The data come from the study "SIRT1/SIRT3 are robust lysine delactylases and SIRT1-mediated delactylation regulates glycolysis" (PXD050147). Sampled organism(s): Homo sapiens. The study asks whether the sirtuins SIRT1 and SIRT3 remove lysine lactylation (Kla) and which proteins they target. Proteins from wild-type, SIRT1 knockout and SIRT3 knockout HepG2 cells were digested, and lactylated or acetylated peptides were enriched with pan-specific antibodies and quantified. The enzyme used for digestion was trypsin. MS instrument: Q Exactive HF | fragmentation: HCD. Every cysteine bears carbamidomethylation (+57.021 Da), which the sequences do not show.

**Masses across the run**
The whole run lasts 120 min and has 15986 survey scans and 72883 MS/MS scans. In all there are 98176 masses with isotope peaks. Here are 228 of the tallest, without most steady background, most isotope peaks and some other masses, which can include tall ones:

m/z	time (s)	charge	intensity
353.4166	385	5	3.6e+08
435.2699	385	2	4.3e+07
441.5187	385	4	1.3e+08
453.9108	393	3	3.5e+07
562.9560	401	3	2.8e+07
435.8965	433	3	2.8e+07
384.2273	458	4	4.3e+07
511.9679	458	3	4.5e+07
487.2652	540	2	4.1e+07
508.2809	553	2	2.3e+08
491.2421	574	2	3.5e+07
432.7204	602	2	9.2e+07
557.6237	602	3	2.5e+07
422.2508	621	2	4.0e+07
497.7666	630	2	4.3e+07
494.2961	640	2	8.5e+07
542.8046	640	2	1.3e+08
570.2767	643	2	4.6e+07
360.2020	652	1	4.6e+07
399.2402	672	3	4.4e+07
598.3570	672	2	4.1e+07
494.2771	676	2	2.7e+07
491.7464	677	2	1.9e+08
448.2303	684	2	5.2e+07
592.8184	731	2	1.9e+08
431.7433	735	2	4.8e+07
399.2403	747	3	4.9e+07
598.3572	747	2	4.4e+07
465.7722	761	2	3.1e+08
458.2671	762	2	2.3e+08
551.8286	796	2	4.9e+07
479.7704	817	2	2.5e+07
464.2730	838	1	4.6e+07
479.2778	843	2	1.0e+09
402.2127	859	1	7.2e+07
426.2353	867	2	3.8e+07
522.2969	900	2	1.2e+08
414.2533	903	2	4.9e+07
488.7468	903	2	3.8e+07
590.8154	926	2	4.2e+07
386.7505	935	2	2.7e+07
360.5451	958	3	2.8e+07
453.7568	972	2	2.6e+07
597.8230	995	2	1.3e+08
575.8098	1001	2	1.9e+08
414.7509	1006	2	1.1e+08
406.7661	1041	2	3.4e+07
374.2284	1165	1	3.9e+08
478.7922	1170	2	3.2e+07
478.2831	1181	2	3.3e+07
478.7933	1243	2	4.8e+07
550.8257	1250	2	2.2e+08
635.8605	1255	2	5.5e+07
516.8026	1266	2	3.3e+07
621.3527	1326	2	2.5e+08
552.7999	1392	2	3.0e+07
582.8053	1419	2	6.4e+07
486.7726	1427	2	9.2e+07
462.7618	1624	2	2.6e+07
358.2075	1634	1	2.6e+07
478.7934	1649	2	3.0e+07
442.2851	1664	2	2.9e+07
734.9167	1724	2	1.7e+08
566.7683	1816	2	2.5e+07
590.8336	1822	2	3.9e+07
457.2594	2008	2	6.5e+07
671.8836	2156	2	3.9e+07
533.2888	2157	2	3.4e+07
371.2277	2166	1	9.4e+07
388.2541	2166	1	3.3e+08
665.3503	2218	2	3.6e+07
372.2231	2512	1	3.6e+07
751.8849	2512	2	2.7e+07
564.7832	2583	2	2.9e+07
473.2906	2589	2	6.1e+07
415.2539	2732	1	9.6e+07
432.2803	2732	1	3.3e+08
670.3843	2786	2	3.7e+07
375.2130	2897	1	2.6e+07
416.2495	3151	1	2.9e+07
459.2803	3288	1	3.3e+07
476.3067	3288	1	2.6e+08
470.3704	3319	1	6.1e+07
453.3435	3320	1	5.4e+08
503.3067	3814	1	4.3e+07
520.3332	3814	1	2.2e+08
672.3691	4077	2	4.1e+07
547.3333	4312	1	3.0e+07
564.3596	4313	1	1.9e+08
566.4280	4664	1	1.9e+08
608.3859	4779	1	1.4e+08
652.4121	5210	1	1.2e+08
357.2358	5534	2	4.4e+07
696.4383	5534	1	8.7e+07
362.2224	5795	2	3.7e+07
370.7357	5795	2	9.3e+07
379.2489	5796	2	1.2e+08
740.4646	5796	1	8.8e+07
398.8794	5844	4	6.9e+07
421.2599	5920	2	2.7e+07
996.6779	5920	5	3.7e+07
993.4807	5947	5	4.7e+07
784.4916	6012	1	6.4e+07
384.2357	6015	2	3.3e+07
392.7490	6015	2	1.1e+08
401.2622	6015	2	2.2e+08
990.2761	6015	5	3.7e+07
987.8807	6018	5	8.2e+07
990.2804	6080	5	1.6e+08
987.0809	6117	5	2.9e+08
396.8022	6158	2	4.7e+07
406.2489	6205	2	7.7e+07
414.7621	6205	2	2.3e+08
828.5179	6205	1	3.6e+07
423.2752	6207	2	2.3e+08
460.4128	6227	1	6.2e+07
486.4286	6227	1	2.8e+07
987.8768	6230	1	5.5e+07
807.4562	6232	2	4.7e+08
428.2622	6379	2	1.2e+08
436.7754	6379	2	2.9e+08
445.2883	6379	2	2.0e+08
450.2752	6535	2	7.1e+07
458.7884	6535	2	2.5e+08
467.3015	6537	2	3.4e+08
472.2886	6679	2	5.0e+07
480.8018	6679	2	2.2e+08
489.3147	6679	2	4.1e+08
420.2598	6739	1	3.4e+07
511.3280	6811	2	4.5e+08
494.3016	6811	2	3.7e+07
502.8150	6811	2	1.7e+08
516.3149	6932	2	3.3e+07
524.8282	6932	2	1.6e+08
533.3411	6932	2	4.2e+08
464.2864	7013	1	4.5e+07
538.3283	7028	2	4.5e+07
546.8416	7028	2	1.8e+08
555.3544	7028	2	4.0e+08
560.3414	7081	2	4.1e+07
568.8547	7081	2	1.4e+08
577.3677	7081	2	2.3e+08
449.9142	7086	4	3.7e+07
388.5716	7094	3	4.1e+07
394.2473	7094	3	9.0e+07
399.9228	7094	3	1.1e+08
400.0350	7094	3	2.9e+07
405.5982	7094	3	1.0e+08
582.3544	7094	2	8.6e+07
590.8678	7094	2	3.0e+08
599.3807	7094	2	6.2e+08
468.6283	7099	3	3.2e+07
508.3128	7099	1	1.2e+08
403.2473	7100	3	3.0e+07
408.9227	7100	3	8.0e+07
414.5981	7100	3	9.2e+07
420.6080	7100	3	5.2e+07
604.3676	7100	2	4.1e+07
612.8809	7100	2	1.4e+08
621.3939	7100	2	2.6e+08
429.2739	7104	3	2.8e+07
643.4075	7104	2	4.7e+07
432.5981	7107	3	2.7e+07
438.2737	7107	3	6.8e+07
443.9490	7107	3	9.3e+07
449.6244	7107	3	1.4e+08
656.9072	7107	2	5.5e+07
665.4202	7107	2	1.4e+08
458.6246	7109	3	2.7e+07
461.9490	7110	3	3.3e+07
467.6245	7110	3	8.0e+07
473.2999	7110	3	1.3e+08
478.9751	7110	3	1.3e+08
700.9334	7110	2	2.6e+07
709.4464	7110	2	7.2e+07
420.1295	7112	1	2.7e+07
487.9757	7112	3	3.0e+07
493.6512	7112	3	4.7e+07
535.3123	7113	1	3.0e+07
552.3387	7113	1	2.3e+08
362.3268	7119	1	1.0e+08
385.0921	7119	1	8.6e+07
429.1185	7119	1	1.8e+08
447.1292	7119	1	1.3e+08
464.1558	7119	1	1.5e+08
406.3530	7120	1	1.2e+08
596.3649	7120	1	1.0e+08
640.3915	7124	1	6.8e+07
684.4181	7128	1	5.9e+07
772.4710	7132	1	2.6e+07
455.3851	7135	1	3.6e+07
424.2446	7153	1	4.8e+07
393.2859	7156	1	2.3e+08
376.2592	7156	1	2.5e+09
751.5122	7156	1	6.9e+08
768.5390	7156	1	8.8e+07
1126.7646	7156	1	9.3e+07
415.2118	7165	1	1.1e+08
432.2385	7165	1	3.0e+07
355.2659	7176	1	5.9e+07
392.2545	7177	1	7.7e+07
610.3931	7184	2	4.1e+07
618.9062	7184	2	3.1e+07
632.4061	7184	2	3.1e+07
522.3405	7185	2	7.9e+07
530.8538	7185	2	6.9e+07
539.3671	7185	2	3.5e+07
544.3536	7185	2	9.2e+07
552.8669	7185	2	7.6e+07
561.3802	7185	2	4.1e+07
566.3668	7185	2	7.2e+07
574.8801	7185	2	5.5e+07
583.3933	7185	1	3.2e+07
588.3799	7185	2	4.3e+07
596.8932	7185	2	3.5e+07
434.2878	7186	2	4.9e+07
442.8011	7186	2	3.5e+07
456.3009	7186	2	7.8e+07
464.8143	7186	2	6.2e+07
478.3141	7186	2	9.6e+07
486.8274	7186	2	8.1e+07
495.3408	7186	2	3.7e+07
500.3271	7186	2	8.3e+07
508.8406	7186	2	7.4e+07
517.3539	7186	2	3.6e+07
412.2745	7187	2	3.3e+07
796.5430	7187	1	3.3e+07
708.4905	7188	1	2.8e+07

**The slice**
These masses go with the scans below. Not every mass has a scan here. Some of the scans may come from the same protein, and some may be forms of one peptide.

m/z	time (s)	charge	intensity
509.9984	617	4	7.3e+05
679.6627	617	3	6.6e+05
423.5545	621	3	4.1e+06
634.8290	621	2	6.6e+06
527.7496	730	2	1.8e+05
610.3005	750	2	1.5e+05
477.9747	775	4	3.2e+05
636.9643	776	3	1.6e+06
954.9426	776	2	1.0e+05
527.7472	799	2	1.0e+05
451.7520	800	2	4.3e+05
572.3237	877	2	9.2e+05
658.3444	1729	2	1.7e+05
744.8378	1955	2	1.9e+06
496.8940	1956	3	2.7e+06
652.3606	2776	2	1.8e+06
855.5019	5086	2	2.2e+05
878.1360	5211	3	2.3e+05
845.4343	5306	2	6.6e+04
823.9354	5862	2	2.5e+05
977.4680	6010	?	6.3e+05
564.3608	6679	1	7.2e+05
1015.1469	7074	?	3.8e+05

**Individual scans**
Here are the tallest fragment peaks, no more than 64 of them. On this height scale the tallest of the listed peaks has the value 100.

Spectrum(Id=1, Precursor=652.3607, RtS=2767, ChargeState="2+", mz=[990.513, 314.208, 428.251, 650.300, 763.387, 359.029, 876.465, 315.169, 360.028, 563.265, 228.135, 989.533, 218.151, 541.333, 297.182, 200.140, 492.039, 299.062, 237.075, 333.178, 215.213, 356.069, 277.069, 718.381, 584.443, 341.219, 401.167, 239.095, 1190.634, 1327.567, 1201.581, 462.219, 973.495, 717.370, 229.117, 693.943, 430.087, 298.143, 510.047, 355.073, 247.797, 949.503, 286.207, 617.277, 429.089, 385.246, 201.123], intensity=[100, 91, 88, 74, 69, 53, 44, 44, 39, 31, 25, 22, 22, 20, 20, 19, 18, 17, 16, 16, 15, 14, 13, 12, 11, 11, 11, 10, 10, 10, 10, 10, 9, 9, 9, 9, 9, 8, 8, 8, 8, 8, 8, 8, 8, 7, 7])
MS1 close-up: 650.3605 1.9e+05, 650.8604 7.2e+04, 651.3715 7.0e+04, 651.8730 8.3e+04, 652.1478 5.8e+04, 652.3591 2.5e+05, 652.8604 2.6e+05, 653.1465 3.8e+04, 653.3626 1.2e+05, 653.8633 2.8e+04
Peak annotations: 218.151 = y2 +AK; 333.178 = y3 +D; 462.219 = y4 +E; 563.265 = y5 +T; 650.300 = y6 +S; 763.387 = y7 +I; 876.465 = y8 +I; 990.513 = y9 +N; 1190.634 = y10 +K[Lactyl]; 314.208 = b2 +IK[Lactyl]; 428.251 = b3 +N; 541.333 = b4 +I; 200.140 = y2-H2O; 201.123 = y2-NH3; 315.169 = y3-H2O; 973.495 = y9-NH3; 297.182 = b2-NH3; 286.207 = a2; 228.135 = NI internal; 341.219 = NII internal
Assignment: IK[Lactyl]NIISTEDAK
Confidence in the match: good, 90%

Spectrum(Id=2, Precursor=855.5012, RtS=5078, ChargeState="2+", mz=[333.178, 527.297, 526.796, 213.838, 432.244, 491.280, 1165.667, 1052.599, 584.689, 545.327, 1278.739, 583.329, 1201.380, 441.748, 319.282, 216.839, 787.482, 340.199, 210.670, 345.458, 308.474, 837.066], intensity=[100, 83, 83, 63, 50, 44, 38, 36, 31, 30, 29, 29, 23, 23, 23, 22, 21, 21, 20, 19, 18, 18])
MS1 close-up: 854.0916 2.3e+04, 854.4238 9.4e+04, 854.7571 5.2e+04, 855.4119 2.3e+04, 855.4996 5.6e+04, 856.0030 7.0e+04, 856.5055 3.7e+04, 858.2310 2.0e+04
Peak annotations: nothing assigned
Assignment: unknown

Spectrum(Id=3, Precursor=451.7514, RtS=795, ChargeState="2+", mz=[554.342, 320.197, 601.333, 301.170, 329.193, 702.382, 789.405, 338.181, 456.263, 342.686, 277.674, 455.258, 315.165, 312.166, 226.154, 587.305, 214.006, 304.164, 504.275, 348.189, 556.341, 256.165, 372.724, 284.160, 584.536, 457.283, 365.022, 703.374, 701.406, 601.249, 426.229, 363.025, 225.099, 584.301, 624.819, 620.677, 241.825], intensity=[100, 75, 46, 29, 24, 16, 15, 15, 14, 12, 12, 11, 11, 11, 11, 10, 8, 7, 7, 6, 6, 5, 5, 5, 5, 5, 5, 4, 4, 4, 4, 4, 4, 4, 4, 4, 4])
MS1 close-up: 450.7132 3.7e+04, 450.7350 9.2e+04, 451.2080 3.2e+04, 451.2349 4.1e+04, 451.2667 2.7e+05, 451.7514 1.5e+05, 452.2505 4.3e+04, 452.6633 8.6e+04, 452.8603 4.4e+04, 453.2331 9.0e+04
Peak annotations: 304.164 = y2 +ER; 504.275 = y3 +K[Lactyl]; 601.333 = y4 +P; 301.170 = y4++; 702.382 = y5 +T; 789.405 = y6 +S; 584.301 = y4-NH3; 342.686 = y5-H2O++; 284.160 = b3-H2O
Assignment: LSTPK[Lactyl]ER
Confidence in the match: good, 90%

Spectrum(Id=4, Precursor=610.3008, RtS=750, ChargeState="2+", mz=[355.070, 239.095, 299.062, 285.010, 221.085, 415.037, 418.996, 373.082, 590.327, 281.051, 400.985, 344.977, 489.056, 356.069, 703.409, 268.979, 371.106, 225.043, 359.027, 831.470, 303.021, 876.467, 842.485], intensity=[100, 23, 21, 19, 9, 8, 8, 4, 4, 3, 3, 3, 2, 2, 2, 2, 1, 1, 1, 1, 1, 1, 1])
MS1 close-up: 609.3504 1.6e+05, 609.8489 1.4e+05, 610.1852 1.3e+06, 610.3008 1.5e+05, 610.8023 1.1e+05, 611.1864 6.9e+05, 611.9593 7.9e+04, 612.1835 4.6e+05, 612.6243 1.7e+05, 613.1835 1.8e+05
Peak annotations: 590.327 = y4; 703.409 = y5 +I; 831.470 = y6 +Q
Assignment: DGSEQISQK[Lactyl]R
Confidence in the match: tentative, 40%

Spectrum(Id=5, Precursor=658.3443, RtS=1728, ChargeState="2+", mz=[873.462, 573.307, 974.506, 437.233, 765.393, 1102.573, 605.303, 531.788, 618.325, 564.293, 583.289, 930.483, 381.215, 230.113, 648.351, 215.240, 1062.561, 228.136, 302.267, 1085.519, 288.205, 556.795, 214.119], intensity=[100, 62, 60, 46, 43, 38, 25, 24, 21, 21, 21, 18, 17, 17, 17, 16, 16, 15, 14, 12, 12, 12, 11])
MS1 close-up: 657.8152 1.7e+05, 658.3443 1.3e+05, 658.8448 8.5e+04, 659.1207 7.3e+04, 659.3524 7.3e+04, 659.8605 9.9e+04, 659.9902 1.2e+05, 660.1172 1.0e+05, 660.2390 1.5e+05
Peak annotations: 288.205 = y2 +LR; 648.351 = y4 +CK[Lactyl]; 873.462 = y6 +PQ; 437.233 = y6++; 974.506 = y7 +T; 1102.573 = y8 +Q; 214.119 = b2 +NV; 228.136 = VQ internal; 230.113 = QT internal
Assignment: NVQTPQCK[Lactyl]LR
Confidence in the match: good, 90%

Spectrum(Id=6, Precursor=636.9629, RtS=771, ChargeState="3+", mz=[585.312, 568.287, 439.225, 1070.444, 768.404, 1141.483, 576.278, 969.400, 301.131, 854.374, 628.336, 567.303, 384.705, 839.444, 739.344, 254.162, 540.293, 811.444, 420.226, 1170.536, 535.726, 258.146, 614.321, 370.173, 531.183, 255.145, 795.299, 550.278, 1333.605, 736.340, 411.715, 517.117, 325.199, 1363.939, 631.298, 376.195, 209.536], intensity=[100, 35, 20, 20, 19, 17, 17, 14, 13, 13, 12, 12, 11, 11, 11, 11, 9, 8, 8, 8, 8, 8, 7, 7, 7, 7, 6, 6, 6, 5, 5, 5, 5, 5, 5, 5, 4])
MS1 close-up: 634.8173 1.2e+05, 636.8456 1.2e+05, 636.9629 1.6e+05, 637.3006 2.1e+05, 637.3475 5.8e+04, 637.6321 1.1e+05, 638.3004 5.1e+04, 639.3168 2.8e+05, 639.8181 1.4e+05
Peak annotations: 439.225 = y3 +YEK; 576.278 = y4 +H; 739.344 = y5 +Y; 370.173 = y5++; 854.374 = y6 +D; 969.400 = y7 +D; 1070.444 = y8 +T; 535.726 = y8++; 1141.483 = y9 +A; 254.162 = b2 +RP; 325.199 = b3 +A; 568.287 = b5 +NE; 768.404 = b6 +K[Lactyl]; 384.705 = b6++; 839.444 = b7 +A; 420.226 = b7++; 1170.536 = b10 +TDD; 1333.605 = b11 +Y; 258.146 = y2-H2O; 550.278 = b5-H2O; 376.195 = b6-NH3++; 411.715 = b7-NH3++; 540.293 = a5; 811.444 = a7; 631.298 = prec-NH3+++; 301.131 = YH internal; 531.183 = DDYH internal
Assignment: RPANEK[Lactyl]ATDDYHYEK
Confidence in the match: good, 90%

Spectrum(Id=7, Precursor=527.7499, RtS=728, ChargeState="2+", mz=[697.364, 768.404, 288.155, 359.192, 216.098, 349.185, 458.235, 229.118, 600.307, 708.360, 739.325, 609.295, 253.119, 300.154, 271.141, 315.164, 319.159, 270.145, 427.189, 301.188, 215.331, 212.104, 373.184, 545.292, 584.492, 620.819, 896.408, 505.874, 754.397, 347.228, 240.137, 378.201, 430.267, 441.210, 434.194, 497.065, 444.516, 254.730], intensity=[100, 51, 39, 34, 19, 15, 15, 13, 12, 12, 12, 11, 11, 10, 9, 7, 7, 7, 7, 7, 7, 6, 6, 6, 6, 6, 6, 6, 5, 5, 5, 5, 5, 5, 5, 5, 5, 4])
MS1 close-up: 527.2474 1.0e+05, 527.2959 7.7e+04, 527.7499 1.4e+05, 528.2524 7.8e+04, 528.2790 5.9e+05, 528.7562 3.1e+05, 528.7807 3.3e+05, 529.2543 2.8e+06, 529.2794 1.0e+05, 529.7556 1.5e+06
Peak annotations: 347.228 = y2 +K[Lactyl]K; 609.295 = y4 +DM[Oxidation]; 708.360 = y5 +V; 896.408 = y7 +GM; 216.098 = b3 +TGG; 430.267 = y3-CH4SO; 545.292 = y4-CH4SO
Assignment: TGGMVDM[Oxidation]K[Lactyl]K
Confidence in the match: tentative, 40%

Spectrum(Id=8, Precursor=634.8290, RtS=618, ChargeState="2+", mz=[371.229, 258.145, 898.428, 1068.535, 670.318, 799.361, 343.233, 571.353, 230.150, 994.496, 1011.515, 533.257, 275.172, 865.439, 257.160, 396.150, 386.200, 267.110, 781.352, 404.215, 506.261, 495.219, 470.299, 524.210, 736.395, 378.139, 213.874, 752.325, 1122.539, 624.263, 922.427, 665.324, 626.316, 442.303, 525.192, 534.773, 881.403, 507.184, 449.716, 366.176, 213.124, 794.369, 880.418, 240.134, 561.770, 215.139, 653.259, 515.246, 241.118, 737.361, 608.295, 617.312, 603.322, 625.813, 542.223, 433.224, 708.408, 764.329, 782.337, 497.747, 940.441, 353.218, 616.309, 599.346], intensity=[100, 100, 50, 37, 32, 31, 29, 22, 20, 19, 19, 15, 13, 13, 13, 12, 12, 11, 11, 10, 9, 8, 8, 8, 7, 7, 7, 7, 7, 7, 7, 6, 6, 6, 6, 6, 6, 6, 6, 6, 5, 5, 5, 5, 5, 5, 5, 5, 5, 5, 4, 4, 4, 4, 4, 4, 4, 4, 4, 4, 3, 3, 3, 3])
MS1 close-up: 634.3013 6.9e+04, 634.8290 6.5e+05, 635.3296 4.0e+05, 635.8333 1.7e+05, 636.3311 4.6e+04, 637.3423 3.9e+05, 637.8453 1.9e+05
Peak annotations: 275.172 = y2 +QK; 404.215 = y3 +E; 533.257 = y4 +E; 670.318 = y5 +H; 799.361 = y6 +E; 898.428 = y7 +V; 449.716 = y7++; 1011.515 = y8 +I; 506.261 = y8++; 1068.535 = y9 +G; 534.773 = y9++; 258.145 = b2 +K[Lactyl]G; 371.229 = b3 +I; 470.299 = b4 +V; 599.346 = b5 +E; 736.395 = b6 +H; 865.439 = b7 +E; 433.224 = b7++; 994.496 = b8 +E; 497.747 = b8++; 1122.539 = b9 +Q; 257.160 = y2-H2O; 386.200 = y3-H2O; 515.246 = y4-H2O; 781.352 = y6-H2O; 782.337 = y6-NH3; 880.418 = y7-H2O; 881.403 = y7-NH3; 240.134 = b2-H2O; 241.118 = b2-NH3; 353.218 = b3-H2O; 230.150 = a2; 343.233 = a3; 442.303 = a4; 708.408 = a6; 626.316 = prec-NH3++; 267.110 = EH internal; 366.176 = VEH internal; 378.139 = EHE-H2O internal; 396.150 = EHE internal; 495.219 = VEHE internal; 524.210 = HEEQ internal; 525.192 = EHEE internal
Assignment: K[Lactyl]GIVEHEEQK
Confidence in the match: good, 90%

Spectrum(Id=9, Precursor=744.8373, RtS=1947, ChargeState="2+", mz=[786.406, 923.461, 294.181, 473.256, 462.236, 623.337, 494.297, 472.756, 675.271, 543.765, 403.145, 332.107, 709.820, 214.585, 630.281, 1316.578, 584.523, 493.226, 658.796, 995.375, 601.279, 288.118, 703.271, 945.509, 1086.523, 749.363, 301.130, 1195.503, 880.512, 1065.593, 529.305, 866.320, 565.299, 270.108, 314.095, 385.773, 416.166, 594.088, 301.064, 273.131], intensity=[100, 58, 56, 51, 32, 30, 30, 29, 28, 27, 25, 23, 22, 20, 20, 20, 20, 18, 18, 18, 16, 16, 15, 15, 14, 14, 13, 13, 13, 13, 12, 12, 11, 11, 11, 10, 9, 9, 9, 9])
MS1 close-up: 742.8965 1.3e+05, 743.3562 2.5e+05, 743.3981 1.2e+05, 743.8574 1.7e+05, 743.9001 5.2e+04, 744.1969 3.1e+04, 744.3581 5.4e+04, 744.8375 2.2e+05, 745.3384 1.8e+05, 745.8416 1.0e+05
Peak annotations: 294.181 = y2 +FK; 494.297 = y3 +K[Lactyl]; 623.337 = y4 +E; 786.406 = y5 +Y; 923.461 = y6 +H; 462.236 = y6++; 1086.523 = y7 +Y; 543.765 = y7++; 601.279 = y8++ +D; 1316.578 = y9 +D; 658.796 = y9++; 288.118 = b3 +ATD; 403.145 = b4 +D; 703.271 = b6 +YH; 866.320 = b7 +Y; 995.375 = b8 +E; 1195.503 = b9 +K[Lactyl]; 270.108 = b3-H2O; 675.271 = a6; 301.130 = YH internal; 314.095 = TDD-H2O internal; 332.107 = TDD internal; 493.226 = YEK[Lactyl] internal
Assignment: ATDDYHYEK[Lactyl]FK
Confidence in the match: good, 90%

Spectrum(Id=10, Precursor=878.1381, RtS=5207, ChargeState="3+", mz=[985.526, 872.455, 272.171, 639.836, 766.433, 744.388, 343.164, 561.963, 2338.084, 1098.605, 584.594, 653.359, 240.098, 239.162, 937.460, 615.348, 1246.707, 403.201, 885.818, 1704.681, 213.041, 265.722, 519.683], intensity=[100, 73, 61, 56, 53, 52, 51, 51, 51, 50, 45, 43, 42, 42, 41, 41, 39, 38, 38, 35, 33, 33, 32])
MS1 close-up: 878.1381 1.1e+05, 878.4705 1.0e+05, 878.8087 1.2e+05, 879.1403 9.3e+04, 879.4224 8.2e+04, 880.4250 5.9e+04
Peak annotations: 272.171 = y2 +PR; 615.348 = y5 +ETL; 744.388 = y6 +E; 872.455 = y7 +Q; 985.526 = y8 +L; 1098.605 = y9 +L; 403.201 = b3 +MAK[Lactyl]; 766.433 = b6 +IHL; 639.836 = b10++
Assignment: MAK[Lactyl]IHLQQQQQQLLQEETLPR
Confidence in the match: tentative, 40%

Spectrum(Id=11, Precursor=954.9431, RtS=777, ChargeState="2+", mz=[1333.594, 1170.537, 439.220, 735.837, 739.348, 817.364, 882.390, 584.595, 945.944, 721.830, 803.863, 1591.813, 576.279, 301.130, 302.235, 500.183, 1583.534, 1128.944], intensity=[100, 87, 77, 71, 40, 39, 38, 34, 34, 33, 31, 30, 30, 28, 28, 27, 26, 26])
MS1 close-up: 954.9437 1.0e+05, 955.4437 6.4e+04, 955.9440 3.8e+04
The same neutral mass and time as scan 6, whose b10, b11, y3, y4 and y5 recur. So this is probably the same peptide, although on its own this scan gives no match.
Peak annotations: nothing assigned
Assignment: no reliable match

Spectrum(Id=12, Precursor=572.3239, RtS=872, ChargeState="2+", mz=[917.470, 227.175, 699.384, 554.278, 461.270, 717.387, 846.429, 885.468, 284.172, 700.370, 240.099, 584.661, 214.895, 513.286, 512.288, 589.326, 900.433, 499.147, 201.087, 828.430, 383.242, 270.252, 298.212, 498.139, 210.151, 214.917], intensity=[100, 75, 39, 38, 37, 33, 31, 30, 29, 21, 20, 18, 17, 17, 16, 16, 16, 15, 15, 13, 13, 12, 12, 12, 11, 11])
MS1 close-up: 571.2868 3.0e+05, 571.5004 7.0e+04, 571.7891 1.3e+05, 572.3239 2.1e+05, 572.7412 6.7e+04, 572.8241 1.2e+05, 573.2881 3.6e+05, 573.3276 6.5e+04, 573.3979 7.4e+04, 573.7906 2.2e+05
Peak annotations: 461.270 = y3 +NK[Lactyl]K; 589.326 = y4 +Q; 717.387 = y5 +Q; 846.429 = y6 +E; 917.470 = y7 +A; 227.175 = b2 +LL; 298.212 = b3 +A; 900.433 = y7-NH3; 201.087 = AE internal
Assignment: LLAEQQNK[Lactyl]K
Confidence in the match: good, 85%

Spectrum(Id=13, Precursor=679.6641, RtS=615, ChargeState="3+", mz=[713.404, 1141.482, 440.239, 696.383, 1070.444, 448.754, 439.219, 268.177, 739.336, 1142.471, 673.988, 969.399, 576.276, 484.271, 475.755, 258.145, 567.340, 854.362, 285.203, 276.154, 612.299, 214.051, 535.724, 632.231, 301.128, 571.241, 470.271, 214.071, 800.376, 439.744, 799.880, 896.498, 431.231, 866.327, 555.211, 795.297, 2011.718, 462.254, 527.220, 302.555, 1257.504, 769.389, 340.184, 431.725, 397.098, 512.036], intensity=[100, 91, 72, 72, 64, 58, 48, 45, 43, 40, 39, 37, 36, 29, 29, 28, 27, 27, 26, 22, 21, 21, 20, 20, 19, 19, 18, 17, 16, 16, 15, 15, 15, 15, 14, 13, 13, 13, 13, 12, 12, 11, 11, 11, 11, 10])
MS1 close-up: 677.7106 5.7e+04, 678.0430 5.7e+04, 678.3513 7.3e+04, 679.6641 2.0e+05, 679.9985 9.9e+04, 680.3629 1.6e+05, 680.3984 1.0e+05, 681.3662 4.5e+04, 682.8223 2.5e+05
Against scan 6, this peptide measures about 128.10 Da heavier. Recurring here: that scan's y3, y4, y5, y6, y7, y8, y8++ and y9. Shifted by that mass, divided by the ion's charge: scan 6's b5 to 696.383 (b6 here), b6 to 896.498 (b7 here), b6++ to 448.754 (b7++ here), b7++ to 484.271 (b8++ here).
Peak annotations: 276.154 = y2 +EK; 439.219 = y3 +Y; 576.276 = y4 +H; 739.336 = y5 +Y; 854.362 = y6 +D; 969.399 = y7 +D; 1070.444 = y8 +T; 535.724 = y8++; 1141.482 = y9 +A; 571.241 = y9++; 285.203 = b2 +KR; 567.340 = b5 +PAN; 696.383 = b6 +E; 896.498 = b7 +K[Lactyl]; 448.754 = b7++; 484.271 = b8++ +A; 799.880 = b13++; 258.145 = y2-H2O; 527.220 = y8-NH3++; 268.177 = b2-NH3; 340.184 = b6-NH3++; 439.744 = b7-H2O++; 440.239 = b7-NH3++; 475.755 = b8-NH3++; 673.988 = prec-NH3+++; 301.128 = YH internal; 612.299 = PANEK[Lactyl] internal; 800.376 = b13++ 13C
Assignment: KRPANEK[Lactyl]ATDDYHYEK
Confidence in the match: good, 90%

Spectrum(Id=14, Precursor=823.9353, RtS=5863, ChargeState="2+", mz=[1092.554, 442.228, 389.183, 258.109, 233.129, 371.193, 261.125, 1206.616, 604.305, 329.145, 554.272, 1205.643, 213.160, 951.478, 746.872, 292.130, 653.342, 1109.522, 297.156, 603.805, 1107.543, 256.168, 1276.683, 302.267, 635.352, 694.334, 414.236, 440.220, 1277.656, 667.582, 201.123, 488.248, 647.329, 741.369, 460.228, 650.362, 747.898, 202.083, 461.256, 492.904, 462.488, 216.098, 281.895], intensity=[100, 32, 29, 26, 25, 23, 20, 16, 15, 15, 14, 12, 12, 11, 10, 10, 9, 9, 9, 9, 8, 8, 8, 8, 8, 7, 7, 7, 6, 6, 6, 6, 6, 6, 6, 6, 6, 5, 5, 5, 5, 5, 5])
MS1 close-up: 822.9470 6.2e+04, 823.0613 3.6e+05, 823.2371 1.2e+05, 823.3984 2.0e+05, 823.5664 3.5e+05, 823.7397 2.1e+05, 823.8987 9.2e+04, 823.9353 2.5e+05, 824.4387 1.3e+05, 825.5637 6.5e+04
Peak annotations: 635.352 = y4; 1092.554 = y8; 1205.643 = y9 +L; 1276.683 = y10 +A; 258.109 = b3 +DAA; 371.193 = b4 +L; 442.228 = b5 +A; 414.236 = a5; 256.168 = AAL internal
Assignment: DAALALPSLCPK[Lactyl]YR
Confidence in the match: tentative, 40%

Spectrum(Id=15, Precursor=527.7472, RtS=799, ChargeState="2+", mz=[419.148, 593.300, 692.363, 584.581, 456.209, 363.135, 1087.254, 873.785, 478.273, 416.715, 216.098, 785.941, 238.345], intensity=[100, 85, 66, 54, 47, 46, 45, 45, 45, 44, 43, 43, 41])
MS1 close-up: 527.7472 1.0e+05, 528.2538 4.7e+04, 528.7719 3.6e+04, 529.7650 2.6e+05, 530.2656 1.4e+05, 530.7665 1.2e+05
Peak annotations: 478.273 = y3 +MK[Lactyl]K; 593.300 = y4 +D; 692.363 = y5 +V; 216.098 = b3 +TGG; 363.135 = b4 +M[Oxidation]
Assignment: TGGM[Oxidation]VDMK[Lactyl]K
Confidence in the match: fair, 70%
Other possibilities: TGGM[Oxidation]VDMKK[Lactyl] - speculative, 15%
The doubt is over which residue is modified.

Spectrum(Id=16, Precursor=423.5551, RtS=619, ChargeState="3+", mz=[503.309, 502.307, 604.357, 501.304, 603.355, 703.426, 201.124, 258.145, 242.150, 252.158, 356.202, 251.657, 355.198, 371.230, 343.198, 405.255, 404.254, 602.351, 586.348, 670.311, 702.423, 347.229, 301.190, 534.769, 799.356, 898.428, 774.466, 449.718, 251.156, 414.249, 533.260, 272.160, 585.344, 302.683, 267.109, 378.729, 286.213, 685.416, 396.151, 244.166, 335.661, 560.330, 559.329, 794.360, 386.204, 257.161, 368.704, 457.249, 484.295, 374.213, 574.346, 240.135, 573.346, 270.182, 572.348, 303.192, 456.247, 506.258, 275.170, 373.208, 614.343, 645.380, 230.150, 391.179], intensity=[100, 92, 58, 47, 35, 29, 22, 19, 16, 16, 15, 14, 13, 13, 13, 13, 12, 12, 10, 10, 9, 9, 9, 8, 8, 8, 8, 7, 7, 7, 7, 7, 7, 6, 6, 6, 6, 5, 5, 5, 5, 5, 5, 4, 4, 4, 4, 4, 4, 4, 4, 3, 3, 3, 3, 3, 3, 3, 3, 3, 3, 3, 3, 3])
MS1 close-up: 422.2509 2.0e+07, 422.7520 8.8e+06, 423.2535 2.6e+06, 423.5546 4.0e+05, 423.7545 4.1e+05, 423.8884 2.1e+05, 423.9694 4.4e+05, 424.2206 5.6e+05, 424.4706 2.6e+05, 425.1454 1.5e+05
Peak annotations: 275.170 = y2 +QK; 533.260 = y4 +EE; 670.311 = y5 +H; 335.661 = y5++; 799.356 = y6 +E; 898.428 = y7 +V; 449.718 = y7++; 506.258 = y8++ +I; 534.769 = y9++ +G; 258.145 = b2 +K[Lactyl]G; 371.230 = b3 +I; 368.704 = b6++ +VEH; 257.161 = y2-H2O; 386.204 = y3-H2O; 391.179 = y6-H2O++; 240.135 = b2-H2O; 230.150 = a2
Assignment: K[Lactyl]GIVEHEEQK
Confidence in the match: tentative, 40%

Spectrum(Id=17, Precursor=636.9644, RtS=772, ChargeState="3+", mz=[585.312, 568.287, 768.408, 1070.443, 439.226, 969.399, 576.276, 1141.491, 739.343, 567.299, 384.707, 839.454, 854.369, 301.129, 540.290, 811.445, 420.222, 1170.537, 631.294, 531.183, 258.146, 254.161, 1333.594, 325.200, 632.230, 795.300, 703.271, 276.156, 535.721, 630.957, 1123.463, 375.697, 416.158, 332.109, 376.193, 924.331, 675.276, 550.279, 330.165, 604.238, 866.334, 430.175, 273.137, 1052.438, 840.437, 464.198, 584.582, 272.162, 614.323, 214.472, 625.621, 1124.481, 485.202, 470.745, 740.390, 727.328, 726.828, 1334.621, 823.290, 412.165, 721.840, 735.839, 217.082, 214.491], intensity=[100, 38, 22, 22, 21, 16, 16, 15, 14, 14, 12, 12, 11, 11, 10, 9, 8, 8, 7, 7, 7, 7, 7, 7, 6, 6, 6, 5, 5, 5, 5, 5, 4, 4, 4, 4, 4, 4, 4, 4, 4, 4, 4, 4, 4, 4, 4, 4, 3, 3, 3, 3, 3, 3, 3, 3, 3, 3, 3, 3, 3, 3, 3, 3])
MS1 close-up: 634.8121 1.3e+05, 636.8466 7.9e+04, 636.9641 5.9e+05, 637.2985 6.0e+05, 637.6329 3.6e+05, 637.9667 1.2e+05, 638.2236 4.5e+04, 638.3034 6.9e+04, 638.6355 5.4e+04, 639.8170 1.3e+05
The same precursor as scan 6 and at about the same time. Recurring here: that scan's y3, y4, y5, y6, y7, y8, y8++ and y9.
Peak annotations: 276.156 = y2 +EK; 439.226 = y3 +Y; 576.276 = y4 +H; 739.343 = y5 +Y; 854.369 = y6 +D; 969.399 = y7 +D; 485.202 = y7++; 1070.443 = y8 +T; 535.721 = y8++; 1141.491 = y9 +A; 254.161 = b2 +RP; 325.200 = b3 +A; 568.287 = b5 +NE; 768.408 = b6 +K[Lactyl]; 384.707 = b6++; 839.454 = b7 +A; 420.222 = b7++; 470.745 = b8++ +T; 1170.537 = b10 +DD; 1333.594 = b11 +Y; 735.839 = b12++ +H; 258.146 = y2-H2O; 1052.438 = y8-H2O; 1123.463 = y9-H2O; 550.279 = b5-H2O; 375.697 = b6-H2O++; 376.193 = b6-NH3++; 726.828 = b12-H2O++; 727.328 = b12-NH3++; 540.290 = a5; 811.445 = a7; 630.957 = prec-H2O+++; 631.294 = prec-NH3+++; 217.082 = TD internal; 272.162 = K[Lactyl]A internal; 273.137 = YH-CO internal; 301.129 = YH internal; 330.165 = EK[Lactyl] internal; 332.109 = TDD internal; 412.165 = HYE-H2O internal; 416.158 = DYH internal; 430.175 = HYE internal; 531.183 = DDYH internal
Assignment: RPANEK[Lactyl]ATDDYHYEK
Confidence in the match: good, 90%

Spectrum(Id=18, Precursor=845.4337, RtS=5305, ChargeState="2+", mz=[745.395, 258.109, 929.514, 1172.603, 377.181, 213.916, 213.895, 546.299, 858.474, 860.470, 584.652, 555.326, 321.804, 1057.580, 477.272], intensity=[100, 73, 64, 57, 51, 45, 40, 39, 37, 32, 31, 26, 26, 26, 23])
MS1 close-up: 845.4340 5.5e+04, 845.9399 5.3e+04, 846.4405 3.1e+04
Peak annotations: 546.299 = y4; 745.395 = y6 +AQ; 858.474 = y7 +L; 929.514 = y8 +A; 1057.580 = y9 +Q; 1172.603 = y10 +D; 258.109 = b3 +AAD
Assignment: AADFIDQALAQK[Lactyl]NGR
Confidence in the match: good, 85%

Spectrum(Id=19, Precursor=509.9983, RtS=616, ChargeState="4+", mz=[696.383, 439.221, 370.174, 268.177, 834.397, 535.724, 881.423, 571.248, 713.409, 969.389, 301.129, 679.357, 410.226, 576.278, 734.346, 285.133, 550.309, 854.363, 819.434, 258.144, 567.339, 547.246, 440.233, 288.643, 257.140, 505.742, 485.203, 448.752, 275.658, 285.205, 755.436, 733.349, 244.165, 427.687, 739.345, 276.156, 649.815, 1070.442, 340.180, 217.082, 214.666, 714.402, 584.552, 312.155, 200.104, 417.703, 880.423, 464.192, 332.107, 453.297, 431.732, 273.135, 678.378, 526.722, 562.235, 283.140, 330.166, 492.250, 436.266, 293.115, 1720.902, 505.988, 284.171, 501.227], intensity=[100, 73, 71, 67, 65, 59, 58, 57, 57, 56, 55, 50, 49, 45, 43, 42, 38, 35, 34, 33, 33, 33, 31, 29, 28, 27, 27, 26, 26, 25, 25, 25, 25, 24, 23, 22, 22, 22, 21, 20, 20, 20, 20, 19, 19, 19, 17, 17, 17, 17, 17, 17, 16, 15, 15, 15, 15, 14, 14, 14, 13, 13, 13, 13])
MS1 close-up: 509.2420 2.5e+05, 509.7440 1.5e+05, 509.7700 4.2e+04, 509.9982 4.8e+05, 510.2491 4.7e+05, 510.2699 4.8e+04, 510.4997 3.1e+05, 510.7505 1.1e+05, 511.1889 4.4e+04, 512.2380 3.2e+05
Same neutral mass as scan 13, at another charge and at about the same time. Shared peaks include that scan's y3, y4, y5, y6, y7, y8, y8++ and y9++.
Peak annotations: 276.156 = y2 +EK; 439.221 = y3 +Y; 576.278 = y4 +H; 288.643 = y4++; 739.345 = y5 +Y; 370.174 = y5++; 854.363 = y6 +D; 427.687 = y6++; 969.389 = y7 +D; 485.203 = y7++; 1070.442 = y8 +T; 535.724 = y8++; 571.248 = y9++ +A; 285.205 = b2 +KR; 453.297 = b4 +PA; 567.339 = b5 +N; 284.171 = b5++; 696.383 = b6 +E; 448.752 = b7++ +K[Lactyl]; 649.815 = b11++; 881.423 = b14++ +YHY; 258.144 = y2-H2O; 526.722 = y8-H2O++; 562.235 = y9-H2O++; 268.177 = b2-NH3; 436.266 = b4-NH3; 550.309 = b5-NH3; 275.658 = b5-NH3++; 678.378 = b6-H2O; 679.357 = b6-NH3; 340.180 = b6-NH3++; 440.233 = b7-NH3++; 505.742 = prec-NH3++++; 217.082 = TD internal; 273.135 = YH-CO internal; 283.140 = PAN internal; 293.115 = YE internal; 301.129 = YH internal; 312.155 = EK[Lactyl]-H2O internal; 330.166 = EK[Lactyl] internal; 332.107 = TDD internal; 464.192 = YHY internal
Assignment: KRPANEK[Lactyl]ATDDYHYEK
Confidence in the match: good, 90%

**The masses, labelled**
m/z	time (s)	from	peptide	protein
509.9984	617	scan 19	KRPANEK[Lactyl]ATDDYHYEK	C9orf78
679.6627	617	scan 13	KRPANEK[Lactyl]ATDDYHYEK	C9orf78
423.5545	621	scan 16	K[Lactyl]GIVEHEEQK (only a guess)	C9orf78, if the peptide is right
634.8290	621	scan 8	K[Lactyl]GIVEHEEQK	C9orf78
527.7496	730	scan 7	TGGMVDM[Oxidation]K[Lactyl]K (only a guess)	C9orf78, if the peptide is right
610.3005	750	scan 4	DGSEQISQK[Lactyl]R (only a guess)	BACH1, if the peptide is right
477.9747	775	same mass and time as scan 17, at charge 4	RPANEK[Lactyl]ATDDYHYEK	C9orf78
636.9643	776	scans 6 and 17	RPANEK[Lactyl]ATDDYHYEK	C9orf78
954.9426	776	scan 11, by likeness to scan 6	RPANEK[Lactyl]ATDDYHYEK	C9orf78
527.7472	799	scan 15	TGGM[Oxidation]VDMK[Lactyl]K (site uncertain)	C9orf78
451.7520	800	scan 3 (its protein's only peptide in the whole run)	LSTPK[Lactyl]ER	ZBTB1 (rests on one peptide)
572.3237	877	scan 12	LLAEQQNK[Lactyl]K	C9orf78
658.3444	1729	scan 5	NVQTPQCK[Lactyl]LR	BACH1
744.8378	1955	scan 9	ATDDYHYEK[Lactyl]FK	C9orf78
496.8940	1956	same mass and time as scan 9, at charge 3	ATDDYHYEK[Lactyl]FK	C9orf78
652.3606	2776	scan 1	IK[Lactyl]NIISTEDAK	C9orf78
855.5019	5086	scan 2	unknown	-
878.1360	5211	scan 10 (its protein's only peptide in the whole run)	MAK[Lactyl]IHLQQQQQQLLQEETLPR (only a guess)	LIMD1, if the peptide is right (rests on one peptide)
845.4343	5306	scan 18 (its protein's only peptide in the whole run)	AADFIDQALAQK[Lactyl]NGR	DUSP3 (rests on one peptide)
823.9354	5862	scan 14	DAALALPSLCPK[Lactyl]YR (only a guess)	BACH1, if the peptide is right
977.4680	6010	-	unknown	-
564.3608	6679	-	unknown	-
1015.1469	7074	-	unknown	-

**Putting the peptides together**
- Scans 1, 6, 8, 9, 12, 13, 15, 17 and 19: 7 peptides of Splicing factor C9orf78 (C9orf78, Q9NZ63). These scans cover residues 73-81, 127-136, 184-194, 197-205 and 266-283 of its 289 residues. Scans 7 and 16 may belong here too.